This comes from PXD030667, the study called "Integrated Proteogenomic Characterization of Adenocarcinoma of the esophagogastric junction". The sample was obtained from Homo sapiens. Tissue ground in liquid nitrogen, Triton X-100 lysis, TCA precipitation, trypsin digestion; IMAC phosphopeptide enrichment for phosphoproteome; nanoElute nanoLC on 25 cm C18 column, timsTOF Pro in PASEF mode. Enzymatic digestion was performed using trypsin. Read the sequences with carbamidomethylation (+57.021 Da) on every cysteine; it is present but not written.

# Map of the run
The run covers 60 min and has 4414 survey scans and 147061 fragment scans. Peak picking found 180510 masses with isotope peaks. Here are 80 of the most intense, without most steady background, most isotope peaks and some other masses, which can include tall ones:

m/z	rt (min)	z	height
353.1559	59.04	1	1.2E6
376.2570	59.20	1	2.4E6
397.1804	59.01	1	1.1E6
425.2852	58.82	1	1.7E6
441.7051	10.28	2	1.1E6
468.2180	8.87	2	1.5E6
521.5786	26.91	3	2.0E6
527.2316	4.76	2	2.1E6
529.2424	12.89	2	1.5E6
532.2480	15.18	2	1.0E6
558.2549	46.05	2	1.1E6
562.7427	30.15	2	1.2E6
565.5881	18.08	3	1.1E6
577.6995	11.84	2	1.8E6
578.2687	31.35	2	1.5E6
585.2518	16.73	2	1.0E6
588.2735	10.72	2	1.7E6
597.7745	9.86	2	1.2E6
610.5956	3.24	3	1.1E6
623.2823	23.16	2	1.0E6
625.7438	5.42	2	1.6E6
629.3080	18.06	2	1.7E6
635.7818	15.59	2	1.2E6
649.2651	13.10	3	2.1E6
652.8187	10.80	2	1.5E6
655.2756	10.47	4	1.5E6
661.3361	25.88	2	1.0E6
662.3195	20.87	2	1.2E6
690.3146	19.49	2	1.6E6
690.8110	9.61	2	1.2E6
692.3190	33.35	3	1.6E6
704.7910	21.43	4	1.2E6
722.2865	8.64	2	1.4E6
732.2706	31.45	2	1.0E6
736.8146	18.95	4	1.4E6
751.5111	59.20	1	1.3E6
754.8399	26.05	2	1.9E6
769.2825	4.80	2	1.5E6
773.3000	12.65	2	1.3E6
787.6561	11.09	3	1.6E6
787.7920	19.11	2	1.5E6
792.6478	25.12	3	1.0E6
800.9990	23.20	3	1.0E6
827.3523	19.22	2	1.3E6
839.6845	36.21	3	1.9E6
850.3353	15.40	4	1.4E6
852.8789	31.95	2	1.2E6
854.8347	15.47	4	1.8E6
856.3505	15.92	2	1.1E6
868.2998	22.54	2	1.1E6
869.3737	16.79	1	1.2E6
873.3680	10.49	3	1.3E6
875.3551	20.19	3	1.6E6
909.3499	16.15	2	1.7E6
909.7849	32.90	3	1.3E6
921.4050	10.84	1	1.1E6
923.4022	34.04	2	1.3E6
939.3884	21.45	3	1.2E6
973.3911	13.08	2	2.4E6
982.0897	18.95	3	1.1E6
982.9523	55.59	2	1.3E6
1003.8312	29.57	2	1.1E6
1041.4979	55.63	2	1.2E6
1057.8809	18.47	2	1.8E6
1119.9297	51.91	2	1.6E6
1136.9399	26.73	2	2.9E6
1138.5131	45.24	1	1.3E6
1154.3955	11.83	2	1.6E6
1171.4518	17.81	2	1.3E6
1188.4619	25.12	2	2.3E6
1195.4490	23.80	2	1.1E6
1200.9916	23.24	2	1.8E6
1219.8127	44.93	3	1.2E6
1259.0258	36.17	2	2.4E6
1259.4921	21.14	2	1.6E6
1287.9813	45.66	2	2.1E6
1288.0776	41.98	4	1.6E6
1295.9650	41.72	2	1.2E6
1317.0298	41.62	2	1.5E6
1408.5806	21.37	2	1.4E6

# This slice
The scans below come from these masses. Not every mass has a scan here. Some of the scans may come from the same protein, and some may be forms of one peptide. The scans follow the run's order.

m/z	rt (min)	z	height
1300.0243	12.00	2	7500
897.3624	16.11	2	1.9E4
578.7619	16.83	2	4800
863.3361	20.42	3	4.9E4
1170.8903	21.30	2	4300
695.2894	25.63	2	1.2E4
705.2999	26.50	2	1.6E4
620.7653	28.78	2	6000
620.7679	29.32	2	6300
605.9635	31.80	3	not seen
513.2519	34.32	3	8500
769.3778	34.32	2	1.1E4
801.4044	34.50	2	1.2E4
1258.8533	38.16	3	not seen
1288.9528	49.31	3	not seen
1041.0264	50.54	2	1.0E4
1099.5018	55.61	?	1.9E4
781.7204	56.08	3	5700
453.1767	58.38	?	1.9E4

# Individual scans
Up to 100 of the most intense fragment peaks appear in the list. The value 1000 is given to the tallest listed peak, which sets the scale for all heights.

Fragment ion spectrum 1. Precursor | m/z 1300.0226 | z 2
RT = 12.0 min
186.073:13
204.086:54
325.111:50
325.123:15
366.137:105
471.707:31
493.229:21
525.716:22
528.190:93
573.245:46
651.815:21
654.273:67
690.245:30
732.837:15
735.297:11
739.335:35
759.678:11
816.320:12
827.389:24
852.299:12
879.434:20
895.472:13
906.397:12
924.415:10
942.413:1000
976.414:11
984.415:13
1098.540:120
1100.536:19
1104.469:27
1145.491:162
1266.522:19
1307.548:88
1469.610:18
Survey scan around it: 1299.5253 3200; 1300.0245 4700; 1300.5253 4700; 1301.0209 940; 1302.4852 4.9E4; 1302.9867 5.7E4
Likeliest peptide: none found

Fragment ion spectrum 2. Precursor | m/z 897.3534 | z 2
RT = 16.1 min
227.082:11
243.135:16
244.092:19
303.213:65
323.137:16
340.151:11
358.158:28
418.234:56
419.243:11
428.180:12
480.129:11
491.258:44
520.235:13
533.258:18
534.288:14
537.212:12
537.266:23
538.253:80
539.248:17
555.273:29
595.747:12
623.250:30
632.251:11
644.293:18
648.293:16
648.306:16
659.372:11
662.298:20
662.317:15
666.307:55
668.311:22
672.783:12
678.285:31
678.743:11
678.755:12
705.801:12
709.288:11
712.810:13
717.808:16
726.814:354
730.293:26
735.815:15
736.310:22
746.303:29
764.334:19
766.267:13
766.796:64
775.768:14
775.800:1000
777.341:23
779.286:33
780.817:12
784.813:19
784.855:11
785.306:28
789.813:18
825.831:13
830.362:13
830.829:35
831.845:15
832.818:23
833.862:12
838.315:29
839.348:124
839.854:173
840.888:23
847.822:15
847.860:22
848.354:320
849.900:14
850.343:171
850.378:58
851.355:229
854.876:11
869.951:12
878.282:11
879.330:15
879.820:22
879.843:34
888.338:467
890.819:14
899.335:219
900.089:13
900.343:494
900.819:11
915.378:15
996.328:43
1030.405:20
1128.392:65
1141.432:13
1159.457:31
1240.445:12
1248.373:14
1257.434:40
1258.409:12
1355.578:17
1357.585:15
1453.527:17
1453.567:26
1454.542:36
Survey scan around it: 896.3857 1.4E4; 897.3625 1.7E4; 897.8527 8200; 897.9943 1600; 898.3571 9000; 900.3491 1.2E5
Likeliest peptide: none found

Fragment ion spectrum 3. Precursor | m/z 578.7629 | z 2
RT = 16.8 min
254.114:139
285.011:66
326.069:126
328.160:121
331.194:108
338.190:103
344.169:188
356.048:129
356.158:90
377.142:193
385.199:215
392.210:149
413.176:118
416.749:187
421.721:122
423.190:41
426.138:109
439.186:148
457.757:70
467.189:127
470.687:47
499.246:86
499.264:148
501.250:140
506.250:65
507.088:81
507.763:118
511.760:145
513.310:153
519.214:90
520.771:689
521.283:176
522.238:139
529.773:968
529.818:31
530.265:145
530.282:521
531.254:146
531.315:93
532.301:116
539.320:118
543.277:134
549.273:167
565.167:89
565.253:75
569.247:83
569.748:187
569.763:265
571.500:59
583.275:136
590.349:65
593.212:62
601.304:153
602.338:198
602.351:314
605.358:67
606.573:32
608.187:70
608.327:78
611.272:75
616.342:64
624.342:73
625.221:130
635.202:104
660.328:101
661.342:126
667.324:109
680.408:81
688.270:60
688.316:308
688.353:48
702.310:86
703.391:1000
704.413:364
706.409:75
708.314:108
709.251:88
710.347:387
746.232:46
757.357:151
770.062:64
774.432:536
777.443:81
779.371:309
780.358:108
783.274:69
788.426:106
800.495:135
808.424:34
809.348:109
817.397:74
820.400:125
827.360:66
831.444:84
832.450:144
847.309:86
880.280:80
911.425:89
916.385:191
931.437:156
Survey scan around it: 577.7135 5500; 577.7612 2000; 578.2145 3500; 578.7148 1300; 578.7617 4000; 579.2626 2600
Likeliest peptide: S[Phospho]GTGATATVSPK (90%); SGT[Phospho]GATATVSPK (10%)
Protein: Actin-histidine N-methyltransferase (SETD3, Q86TU7)
Identified fragments (top candidate): [(326.069, "b3"), (331.194, "y3"), (356.158, "b5-H3PO4"), (457.757, "y10-H2O++"), (513.310, "y5-H2O"), (529.773, "prec-H3PO4++"), (531.315, "y5"), (569.763, "prec-H2O++"), (602.351, "y6"), (703.391, "y7"), (709.251, "b8-H2O"), (774.432, "y8"), (831.444, "y9")]

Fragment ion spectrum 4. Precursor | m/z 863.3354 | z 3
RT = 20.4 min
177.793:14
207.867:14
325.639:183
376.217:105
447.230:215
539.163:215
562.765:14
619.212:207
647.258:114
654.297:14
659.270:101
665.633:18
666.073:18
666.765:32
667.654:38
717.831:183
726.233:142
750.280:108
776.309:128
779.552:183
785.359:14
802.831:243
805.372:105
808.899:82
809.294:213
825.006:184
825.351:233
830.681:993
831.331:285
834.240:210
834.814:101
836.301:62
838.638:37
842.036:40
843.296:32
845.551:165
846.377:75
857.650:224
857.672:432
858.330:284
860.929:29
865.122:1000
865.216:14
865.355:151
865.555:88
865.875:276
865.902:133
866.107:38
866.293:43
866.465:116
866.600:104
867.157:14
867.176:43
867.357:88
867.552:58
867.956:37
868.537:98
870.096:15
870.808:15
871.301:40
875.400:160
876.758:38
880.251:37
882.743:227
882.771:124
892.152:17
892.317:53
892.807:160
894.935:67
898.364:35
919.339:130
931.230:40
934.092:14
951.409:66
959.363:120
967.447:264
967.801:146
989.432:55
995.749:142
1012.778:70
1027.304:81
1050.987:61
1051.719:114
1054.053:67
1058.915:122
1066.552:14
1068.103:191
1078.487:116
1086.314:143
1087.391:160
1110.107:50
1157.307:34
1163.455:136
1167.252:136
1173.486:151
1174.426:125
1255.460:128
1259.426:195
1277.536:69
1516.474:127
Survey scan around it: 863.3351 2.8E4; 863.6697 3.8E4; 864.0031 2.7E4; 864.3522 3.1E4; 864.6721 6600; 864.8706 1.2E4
Likeliest peptide: FDALKDDDSGDHDQNEENS[Phospho]TQK (55%)
Protein: Eukaryotic translation initiation factor 4E type 2 (EIF4E2, O60573), if the peptide is right
Identified fragments: [(376.217, "y3"), (447.230, "b4"), (805.372, "b7"), (830.681, "prec-H3PO4+++"), (834.814, "y14++"), (857.672, "prec-NH3+++"), (892.317, "y15++"), (989.432, "b9-H2O"), (1163.455, "y20++"), (1255.460, "y10-NH3")]

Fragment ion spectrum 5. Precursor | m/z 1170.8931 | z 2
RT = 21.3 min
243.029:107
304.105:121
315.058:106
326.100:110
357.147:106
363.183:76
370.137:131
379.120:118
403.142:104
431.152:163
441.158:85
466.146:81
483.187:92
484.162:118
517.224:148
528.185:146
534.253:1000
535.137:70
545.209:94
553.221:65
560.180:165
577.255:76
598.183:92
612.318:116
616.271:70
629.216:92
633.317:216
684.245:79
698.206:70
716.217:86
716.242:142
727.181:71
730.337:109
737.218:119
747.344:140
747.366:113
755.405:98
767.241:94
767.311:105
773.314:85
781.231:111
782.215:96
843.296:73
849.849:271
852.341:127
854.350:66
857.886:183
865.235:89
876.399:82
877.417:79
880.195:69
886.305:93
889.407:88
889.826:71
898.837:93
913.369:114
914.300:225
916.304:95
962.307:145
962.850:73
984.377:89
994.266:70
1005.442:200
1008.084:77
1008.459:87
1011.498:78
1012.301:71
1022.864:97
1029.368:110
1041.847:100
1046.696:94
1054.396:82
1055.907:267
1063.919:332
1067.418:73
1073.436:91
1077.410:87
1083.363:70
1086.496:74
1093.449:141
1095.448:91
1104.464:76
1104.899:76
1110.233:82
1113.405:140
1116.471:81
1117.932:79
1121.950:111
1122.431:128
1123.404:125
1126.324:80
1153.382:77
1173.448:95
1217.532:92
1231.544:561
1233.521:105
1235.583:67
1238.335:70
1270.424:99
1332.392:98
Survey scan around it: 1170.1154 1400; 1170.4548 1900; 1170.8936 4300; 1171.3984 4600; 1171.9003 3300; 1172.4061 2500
Likeliest peptide: DDAEES[Phospho]SS[Phospho]EPEEENVGNDTK (40%); DDAEES[Phospho]S[Phospho]SEPEEENVGNDTK (35%); DDAEESS[Phospho]S[Phospho]EPEEENVGNDTK (25%)
Protein: Nucleolar GTP-binding protein 2 (GNL2, Q13823)
Identified fragments (top candidate): [(363.183, "y3"), (517.224, "y5-NH3"), (534.253, "y5"), (560.180, "b5"), (616.271, "y11++"), (629.216, "b6-H3PO4"), (633.317, "y6"), (716.242, "b7-H3PO4"), (727.181, "b6"), (730.337, "y7-NH3"), (747.366, "y7"), (876.399, "y8"), (1005.442, "y9"), (1110.233, "b9"), (1113.405, "y19++"), (1116.471, "y10-H2O"), (1231.544, "y11")]

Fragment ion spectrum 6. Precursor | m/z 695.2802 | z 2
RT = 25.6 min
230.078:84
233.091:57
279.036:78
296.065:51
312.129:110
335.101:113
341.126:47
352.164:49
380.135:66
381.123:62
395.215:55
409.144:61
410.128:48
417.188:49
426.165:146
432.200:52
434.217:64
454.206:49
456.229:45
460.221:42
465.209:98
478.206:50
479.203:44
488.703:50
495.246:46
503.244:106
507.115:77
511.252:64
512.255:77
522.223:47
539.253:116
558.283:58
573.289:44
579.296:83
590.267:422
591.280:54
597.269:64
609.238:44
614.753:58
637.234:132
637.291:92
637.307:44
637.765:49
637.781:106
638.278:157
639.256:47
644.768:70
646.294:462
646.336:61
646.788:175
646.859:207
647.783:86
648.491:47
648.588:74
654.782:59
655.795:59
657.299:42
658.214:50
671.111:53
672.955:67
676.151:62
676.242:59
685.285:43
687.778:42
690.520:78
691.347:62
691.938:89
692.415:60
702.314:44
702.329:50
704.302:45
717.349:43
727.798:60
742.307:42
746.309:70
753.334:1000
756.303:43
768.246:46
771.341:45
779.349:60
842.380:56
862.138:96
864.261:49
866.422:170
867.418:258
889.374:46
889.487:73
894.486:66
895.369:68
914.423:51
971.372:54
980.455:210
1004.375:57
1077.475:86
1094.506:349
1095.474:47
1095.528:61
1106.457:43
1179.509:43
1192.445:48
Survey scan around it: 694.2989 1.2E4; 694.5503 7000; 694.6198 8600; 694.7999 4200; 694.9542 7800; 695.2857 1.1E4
Likeliest peptide: S[Phospho]QNNIYSACPR (99%)
Protein: Immunoglobulin mu Fc receptor (FCMR, O60667)
Identified fragments: [(279.036, "b2-NH3"), (296.065, "b2"), (312.129, "b3-H3PO4"), (426.165, "b4-H3PO4"), (432.200, "y3"), (503.244, "y4"), (507.115, "b4-NH3"), (539.253, "b5-H3PO4"), (590.267, "y5"), (609.238, "a5"), (637.234, "b5"), (646.294, "prec-H3PO4++"), (702.314, "b6-H3PO4"), (753.334, "y6"), (866.422, "y7"), (980.455, "y8"), (1077.475, "y9-NH3"), (1094.506, "y9")]

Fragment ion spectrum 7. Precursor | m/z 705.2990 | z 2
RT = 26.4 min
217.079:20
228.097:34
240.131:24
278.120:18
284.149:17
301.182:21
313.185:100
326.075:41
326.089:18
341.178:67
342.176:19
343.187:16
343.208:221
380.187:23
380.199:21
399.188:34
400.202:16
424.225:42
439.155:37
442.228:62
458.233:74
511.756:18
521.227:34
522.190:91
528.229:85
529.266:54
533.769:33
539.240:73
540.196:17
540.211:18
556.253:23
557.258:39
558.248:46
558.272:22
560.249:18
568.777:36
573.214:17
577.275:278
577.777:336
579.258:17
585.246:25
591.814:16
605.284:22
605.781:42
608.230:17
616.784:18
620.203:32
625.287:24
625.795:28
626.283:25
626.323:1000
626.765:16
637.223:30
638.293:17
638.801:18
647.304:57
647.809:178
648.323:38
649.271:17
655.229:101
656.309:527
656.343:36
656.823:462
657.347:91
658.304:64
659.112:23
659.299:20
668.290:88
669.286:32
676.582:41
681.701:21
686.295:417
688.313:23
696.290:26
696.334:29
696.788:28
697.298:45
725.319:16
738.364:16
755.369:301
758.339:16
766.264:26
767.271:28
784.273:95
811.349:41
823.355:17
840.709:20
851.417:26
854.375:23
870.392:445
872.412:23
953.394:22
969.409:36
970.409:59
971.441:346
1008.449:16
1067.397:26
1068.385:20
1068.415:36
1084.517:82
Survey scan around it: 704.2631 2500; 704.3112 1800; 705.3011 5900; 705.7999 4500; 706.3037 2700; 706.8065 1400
Likeliest peptide: TGS[Phospho]LTDEPADPAR (98%)
Protein: Codanin-1 (CDAN1, Q8IWY9)
Identified fragments: [(217.079, "internal-TD"), (228.097, "b3-H3PO4"), (326.075, "b3"), (341.178, "b4-H3PO4"), (343.208, "y3"), (439.155, "b4"), (442.228, "b5-H3PO4"), (458.233, "y4"), (522.190, "b5-H2O"), (529.266, "y5"), (533.769, "y10-H2O++"), (540.211, "b5"), (557.258, "b6-H3PO4"), (577.275, "y11-H3PO4++"), (577.777, "y11-H3PO4++ M+1"), (605.781, "y12-H3PO4++"), (626.323, "y6"), (637.223, "b6-H2O"), (655.229, "b6"), (656.309, "prec-H3PO4++"), (686.295, "b7-H3PO4"), (696.290, "prec-H2O++"), (696.788, "prec-NH3++"), (755.369, "y7"), (766.264, "b7-H2O"), (784.273, "b7"), (854.375, "b9-H3PO4"), (870.392, "y8"), (969.409, "b10-H3PO4"), (971.441, "y9"), (1067.397, "b10"), (1084.517, "y10")]

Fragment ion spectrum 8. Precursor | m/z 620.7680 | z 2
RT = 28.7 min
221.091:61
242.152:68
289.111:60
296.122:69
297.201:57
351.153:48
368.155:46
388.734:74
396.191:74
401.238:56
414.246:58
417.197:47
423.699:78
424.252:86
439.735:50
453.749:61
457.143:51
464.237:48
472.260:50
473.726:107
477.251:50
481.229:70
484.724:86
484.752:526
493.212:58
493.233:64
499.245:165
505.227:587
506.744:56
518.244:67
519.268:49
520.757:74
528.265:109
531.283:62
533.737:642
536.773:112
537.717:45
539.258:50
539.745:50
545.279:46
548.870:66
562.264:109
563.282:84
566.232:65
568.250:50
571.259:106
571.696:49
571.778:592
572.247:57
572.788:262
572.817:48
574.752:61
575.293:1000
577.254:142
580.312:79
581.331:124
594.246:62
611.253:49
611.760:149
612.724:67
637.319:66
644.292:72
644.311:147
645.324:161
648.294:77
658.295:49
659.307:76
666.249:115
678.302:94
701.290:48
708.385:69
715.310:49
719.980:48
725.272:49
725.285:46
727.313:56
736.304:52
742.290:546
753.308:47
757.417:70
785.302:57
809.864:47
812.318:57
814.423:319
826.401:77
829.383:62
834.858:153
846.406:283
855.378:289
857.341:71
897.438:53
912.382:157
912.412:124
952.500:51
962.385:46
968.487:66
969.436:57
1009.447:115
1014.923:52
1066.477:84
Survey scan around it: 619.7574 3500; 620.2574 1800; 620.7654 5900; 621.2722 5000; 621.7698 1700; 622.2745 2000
Likeliest peptide: unknown

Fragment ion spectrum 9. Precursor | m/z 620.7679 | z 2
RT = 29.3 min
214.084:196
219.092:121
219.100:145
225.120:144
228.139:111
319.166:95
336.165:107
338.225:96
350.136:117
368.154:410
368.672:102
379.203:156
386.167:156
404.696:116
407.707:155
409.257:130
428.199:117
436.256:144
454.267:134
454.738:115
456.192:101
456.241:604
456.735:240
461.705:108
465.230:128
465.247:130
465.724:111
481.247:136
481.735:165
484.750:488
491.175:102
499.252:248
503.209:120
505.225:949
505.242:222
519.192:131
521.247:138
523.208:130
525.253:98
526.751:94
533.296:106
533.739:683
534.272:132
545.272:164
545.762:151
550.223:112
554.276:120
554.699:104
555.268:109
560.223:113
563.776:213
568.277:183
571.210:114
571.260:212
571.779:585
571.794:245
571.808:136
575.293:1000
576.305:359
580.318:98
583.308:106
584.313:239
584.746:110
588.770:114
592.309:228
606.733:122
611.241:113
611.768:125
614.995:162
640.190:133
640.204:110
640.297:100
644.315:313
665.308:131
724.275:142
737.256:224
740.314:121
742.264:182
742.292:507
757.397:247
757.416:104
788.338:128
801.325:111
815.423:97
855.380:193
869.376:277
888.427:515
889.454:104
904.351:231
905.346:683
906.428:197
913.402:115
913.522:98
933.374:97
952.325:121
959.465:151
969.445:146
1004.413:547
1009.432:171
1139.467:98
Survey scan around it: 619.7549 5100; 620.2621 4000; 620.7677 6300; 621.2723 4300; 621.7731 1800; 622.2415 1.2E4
Likeliest peptide: unidentified

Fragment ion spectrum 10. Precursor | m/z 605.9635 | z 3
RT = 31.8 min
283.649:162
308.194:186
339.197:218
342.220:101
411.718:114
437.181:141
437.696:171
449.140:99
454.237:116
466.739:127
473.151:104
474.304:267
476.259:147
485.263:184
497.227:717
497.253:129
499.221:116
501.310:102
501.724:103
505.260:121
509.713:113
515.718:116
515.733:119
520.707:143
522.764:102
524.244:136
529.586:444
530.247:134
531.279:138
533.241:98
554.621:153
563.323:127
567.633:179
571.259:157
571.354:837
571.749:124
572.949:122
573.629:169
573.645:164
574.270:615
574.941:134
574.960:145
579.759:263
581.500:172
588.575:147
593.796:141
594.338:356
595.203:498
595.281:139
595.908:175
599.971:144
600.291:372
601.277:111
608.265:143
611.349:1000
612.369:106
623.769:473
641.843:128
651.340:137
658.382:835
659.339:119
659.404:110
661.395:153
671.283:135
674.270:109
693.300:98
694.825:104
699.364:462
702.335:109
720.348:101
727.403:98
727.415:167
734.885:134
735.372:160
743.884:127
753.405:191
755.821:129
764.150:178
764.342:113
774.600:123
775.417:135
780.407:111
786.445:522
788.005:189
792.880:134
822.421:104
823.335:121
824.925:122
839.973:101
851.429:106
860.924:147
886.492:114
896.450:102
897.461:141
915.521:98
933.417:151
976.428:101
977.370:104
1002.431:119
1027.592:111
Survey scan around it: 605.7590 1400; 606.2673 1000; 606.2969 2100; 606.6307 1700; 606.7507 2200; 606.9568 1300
Likeliest peptide: PCRT[Phospho]PPLQQSPSVIR (75%)
Protein: DENN domain-containing protein 5A (DENND5A, Q6IQ26), if the peptide is right
Identified fragments: [(308.194, "internal-PPL"), (466.739, "b8-H3PO4++"), (474.304, "y4"), (497.227, "b4-H3PO4"), (515.733, "b8++"), (571.354, "y5"), (579.759, "b9++"), (595.203, "b4"), (599.971, "prec-H2O+++"), (600.291, "prec-NH3+++"), (611.349, "y11++"), (651.340, "internal-PPLQQS"), (658.382, "y6"), (786.445, "y7"), (1027.592, "y9")]

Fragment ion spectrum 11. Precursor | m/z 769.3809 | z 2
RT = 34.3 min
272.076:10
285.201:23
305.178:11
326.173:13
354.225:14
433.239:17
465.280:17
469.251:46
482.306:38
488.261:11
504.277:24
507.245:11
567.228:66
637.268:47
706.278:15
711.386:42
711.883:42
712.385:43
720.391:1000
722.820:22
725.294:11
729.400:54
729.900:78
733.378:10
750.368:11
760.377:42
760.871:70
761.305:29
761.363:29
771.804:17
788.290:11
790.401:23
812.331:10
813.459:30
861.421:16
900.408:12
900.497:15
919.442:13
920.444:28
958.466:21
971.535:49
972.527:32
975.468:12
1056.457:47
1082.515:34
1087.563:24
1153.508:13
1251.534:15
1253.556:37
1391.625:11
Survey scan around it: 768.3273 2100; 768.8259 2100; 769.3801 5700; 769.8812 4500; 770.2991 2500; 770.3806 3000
Likeliest peptide: RKS[Phospho]DASSLMPPLR (99%)
Protein: DENN domain-containing protein 5A (DENND5A, Q6IQ26)
Identified fragments: [(285.201, "b2"), (354.225, "b3-H3PO4"), (465.280, "y4-NH3"), (469.251, "b4-H3PO4"), (482.306, "y4"), (567.228, "b4"), (720.391, "prec-H3PO4++"), (725.294, "b6"), (760.377, "prec-H2O++"), (760.871, "prec-NH3++"), (812.331, "b7"), (813.459, "y7"), (900.497, "y8"), (958.466, "b9-H3PO4"), (971.535, "y9"), (1056.457, "b9"), (1153.508, "b10"), (1253.556, "y11")]

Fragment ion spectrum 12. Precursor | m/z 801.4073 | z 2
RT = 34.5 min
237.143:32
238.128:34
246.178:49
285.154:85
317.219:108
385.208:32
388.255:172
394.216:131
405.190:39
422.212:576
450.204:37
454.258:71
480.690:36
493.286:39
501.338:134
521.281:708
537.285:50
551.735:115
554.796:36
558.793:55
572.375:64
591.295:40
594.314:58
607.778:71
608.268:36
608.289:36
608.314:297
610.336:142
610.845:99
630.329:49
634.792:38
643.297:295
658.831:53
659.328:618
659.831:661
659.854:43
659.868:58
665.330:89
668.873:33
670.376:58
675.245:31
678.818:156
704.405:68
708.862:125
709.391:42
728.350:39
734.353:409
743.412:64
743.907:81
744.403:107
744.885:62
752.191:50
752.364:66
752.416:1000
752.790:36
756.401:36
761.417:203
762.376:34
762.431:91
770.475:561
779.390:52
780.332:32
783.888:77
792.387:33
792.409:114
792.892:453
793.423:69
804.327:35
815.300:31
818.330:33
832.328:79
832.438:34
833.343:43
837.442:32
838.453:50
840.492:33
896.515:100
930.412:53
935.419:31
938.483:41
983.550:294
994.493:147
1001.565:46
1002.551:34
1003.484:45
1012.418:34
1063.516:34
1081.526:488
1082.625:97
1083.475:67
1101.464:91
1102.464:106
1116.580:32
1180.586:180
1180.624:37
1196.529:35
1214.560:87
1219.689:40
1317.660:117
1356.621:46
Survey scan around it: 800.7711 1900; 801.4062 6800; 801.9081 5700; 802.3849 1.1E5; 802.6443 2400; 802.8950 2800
Likeliest peptide: NAVHVSGS[Phospho]PTALAAVK (99%)
Protein: Transcriptional regulator QRICH1 (QRICH1, Q2TAL8)
Identified fragments: [(246.178, "y2"), (285.154, "b3"), (317.219, "y3"), (388.255, "y4"), (394.216, "a4"), (405.190, "b4-NH3"), (422.212, "b4"), (493.286, "a5"), (501.338, "y5"), (521.281, "b5"), (558.793, "b12-H3PO4++"), (572.375, "y6"), (591.295, "b6-NH3"), (594.314, "b13-H3PO4++"), (607.778, "b12++"), (608.314, "b6"), (610.336, "y13-H3PO4++"), (634.792, "b13-NH3++"), (643.297, "b13++"), (659.328, "y13++"), (659.831, "y13++ M+1"), (659.868, "y14-H3PO4++"), (665.330, "b7"), (678.818, "b14++"), (708.862, "y14++"), (728.350, "b15++"), (734.353, "b8-H3PO4"), (752.416, "prec-H3PO4++"), (770.475, "y8"), (792.409, "prec-H2O++"), (792.892, "prec-NH3++"), (815.300, "b8-NH3"), (832.328, "b8"), (896.515, "y10-H3PO4"), (983.550, "y11-H3PO4"), (994.493, "y10"), (1003.484, "b11-H3PO4"), (1012.418, "b10-H2O"), (1063.516, "y11-H2O"), (1081.526, "y11"), (1082.625, "y12-H3PO4"), (1083.475, "b11-H2O"), (1101.464, "b11"), (1102.464, "b11 M+1"), (1116.580, "b12-H3PO4"), (1180.586, "y12"), (1196.529, "b12-H2O"), (1214.560, "b12"), (1219.689, "y13-H3PO4"), (1317.660, "y13"), (1356.621, "b14")]

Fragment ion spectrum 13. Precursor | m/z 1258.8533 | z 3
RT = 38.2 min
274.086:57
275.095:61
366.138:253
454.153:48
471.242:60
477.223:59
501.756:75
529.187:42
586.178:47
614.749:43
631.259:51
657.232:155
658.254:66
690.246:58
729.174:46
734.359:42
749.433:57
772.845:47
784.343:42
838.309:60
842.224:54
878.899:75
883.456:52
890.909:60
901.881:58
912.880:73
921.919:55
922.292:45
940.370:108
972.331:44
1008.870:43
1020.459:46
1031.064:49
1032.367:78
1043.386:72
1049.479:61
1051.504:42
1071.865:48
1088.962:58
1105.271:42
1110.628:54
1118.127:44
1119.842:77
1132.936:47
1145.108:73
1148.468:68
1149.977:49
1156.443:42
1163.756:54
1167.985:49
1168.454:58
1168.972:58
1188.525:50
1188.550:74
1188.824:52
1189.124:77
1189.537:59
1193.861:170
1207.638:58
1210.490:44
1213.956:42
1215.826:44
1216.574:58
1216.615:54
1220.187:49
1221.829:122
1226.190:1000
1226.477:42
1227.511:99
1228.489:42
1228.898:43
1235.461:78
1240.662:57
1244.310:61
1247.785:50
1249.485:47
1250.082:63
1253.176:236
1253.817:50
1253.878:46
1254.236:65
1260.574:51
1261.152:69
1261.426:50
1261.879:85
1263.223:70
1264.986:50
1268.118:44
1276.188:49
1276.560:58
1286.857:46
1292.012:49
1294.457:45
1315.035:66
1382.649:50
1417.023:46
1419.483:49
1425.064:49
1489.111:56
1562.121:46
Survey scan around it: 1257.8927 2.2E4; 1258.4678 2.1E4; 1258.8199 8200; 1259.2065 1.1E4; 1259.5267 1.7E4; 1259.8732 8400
Likeliest peptide: ILDELDKDDSTHESLS[Phospho]QES[Phospho]ESEEDGIHVDSQK (20%); ILDELDKDDSTHESLS[Phospho]QESES[Phospho]EEDGIHVDSQK (15%)
Protein: RNA polymerase II-associated protein 3 (RPAP3, Q9H6T3), if the peptide is right
Identified fragments (top candidate): [(471.242, "b4"), (477.223, "y4"), (883.456, "y8"), (890.909, "b16-H3PO4++"), (940.370, "y16-NH3++"), (1032.367, "y17++"), (1145.108, "y29+++"), (1226.190, "prec-H3PO4+++"), (1253.176, "prec-NH3+++"), (1382.649, "b12"), (1417.023, "y24++")]

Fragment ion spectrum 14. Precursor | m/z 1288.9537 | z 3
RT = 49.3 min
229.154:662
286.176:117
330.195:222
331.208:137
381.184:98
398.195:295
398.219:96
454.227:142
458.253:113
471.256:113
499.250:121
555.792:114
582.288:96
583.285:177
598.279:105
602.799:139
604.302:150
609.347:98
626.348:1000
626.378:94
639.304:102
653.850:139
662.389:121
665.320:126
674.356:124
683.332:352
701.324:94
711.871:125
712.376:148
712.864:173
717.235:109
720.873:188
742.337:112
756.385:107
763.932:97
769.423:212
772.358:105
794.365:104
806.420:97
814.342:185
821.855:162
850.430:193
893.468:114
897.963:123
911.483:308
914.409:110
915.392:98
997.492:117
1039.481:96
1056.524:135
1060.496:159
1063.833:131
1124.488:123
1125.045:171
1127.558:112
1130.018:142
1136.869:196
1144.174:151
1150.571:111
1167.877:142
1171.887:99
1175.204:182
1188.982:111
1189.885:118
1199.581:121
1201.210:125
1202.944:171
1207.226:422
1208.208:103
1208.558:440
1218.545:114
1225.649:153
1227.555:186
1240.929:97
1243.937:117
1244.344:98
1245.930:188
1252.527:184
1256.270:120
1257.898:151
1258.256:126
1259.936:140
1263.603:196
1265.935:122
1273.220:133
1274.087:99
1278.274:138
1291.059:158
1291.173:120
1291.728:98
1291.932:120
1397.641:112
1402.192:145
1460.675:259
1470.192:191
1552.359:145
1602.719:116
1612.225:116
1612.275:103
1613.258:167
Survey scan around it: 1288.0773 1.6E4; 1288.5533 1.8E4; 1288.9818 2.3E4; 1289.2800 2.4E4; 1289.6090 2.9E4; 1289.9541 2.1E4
Likeliest peptide: none found

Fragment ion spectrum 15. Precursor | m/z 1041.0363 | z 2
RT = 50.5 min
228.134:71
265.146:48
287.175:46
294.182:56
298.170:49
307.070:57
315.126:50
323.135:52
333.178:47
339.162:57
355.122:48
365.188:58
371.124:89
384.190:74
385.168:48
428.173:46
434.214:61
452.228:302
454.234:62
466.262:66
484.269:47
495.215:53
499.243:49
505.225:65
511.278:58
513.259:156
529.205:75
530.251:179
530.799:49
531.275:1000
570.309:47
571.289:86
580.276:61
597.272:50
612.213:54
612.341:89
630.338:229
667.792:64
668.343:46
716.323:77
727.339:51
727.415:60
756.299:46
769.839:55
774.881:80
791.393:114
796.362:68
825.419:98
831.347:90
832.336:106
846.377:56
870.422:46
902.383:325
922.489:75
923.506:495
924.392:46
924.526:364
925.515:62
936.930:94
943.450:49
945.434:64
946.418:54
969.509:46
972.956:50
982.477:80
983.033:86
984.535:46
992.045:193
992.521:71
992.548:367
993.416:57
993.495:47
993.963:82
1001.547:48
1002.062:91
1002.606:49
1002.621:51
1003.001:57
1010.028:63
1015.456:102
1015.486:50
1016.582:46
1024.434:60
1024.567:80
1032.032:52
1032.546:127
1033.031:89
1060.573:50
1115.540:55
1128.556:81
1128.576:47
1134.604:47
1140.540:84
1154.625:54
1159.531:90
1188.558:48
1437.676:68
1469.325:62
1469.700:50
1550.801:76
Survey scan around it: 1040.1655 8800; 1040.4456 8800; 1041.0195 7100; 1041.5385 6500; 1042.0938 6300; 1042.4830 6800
Likeliest peptide: RPES[Phospho]PPSILTPPVVPTADK (80%); RPESPPS[Phospho]ILTPPVVPTADK (10%)
Protein: Protein AF-17 (MLLT6, P55198)
Identified fragments (top candidate): [(294.182, "internal-PPV"), (333.178, "y3"), (365.188, "b3-H2O"), (452.228, "b4-H3PO4"), (513.259, "y5-H2O"), (530.799, "b10-H3PO4++"), (531.275, "y5"), (612.341, "y6-H2O"), (630.338, "y6"), (831.347, "b7"), (923.506, "y9"), (992.045, "prec-H3PO4++"), (992.548, "prec-H3PO4++ M+1"), (1024.567, "y10"), (1032.032, "prec-H2O++"), (1060.573, "b10-H3PO4"), (1140.540, "b10-H2O"), (1550.801, "b14")]

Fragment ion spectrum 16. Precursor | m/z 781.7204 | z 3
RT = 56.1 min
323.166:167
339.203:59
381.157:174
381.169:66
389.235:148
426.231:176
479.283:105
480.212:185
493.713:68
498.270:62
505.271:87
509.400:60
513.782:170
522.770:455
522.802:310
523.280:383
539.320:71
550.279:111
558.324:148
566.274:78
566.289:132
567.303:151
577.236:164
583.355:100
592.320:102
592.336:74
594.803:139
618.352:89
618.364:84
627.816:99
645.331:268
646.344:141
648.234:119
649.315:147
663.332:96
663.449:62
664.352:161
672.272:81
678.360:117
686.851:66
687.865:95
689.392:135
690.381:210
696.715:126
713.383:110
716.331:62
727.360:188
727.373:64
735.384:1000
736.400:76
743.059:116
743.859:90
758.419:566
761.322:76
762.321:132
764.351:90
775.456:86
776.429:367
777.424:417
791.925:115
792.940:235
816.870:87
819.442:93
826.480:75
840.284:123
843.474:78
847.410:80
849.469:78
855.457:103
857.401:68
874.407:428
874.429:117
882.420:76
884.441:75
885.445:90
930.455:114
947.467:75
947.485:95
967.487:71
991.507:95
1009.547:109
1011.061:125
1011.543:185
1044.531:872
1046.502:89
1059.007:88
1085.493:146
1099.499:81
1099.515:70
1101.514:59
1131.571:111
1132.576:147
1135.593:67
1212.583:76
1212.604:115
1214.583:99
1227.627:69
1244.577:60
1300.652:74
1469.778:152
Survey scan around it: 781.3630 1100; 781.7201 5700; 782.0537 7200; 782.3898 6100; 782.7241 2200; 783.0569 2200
Likeliest peptide: ASS[Phospho]PPQILPQLSPEQLGMIEK (75%); AS[Phospho]SPPQILPQLSPEQLGMIEK (20%)
Protein: Oxysterols receptor LXR-alpha (NR1H3, Q13133)
Identified fragments (top candidate): [(339.203, "internal-PQI"), (389.235, "y3"), (426.231, "internal-PQLS"), (522.770, "y9++"), (566.289, "y10++"), (648.234, "b6"), (686.851, "y12++"), (690.381, "y6"), (735.384, "y13++"), (761.322, "b7"), (776.429, "b8-H3PO4"), (791.925, "y14++"), (874.407, "b8"), (930.455, "y8-NH3"), (947.485, "y8"), (1009.547, "y18++"), (1044.531, "y9"), (1099.515, "b10"), (1131.571, "y10"), (1132.576, "y10 M+1"), (1212.604, "b11"), (1227.627, "y11-NH3"), (1469.778, "y13")]

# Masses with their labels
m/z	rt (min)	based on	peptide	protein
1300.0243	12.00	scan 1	unknown	-
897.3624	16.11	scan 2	unknown	-
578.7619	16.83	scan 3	S[Phospho]GTGATATVSPK (site uncertain)	SETD3
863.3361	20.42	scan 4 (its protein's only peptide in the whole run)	FDALKDDDSGDHDQNEENS[Phospho]TQK (uncertain)	EIF4E2, if the peptide is right (rests on one peptide)
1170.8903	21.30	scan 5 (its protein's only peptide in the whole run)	DDAEES[Phospho]SS[Phospho]EPEEENVGNDTK (site uncertain)	GNL2 (rests on one peptide)
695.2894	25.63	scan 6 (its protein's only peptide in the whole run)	S[Phospho]QNNIYSACPR	FCMR (rests on one peptide)
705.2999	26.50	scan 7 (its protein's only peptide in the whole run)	TGS[Phospho]LTDEPADPAR	CDAN1 (rests on one peptide)
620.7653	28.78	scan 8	unknown	-
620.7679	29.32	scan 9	unknown	-
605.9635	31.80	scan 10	PCRT[Phospho]PPLQQSPSVIR (uncertain)	DENND5A, if the peptide is right
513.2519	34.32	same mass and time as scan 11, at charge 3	RKS[Phospho]DASSLMPPLR	DENND5A
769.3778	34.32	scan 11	RKS[Phospho]DASSLMPPLR	DENND5A
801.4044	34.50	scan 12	NAVHVSGS[Phospho]PTALAAVK	QRICH1
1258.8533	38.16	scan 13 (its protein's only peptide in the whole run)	ILDELDKDDSTHESLS[Phospho]QES[Phospho]ESEEDGIHVDSQK (only a guess)	RPAP3, if the peptide is right (rests on one peptide)
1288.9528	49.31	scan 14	unknown	-
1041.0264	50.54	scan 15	RPES[Phospho]PPSILTPPVVPTADK (site uncertain)	MLLT6
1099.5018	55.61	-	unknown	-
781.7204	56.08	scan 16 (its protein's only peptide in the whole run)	ASS[Phospho]PPQILPQLSPEQLGMIEK (site uncertain)	NR1H3 (rests on one peptide)
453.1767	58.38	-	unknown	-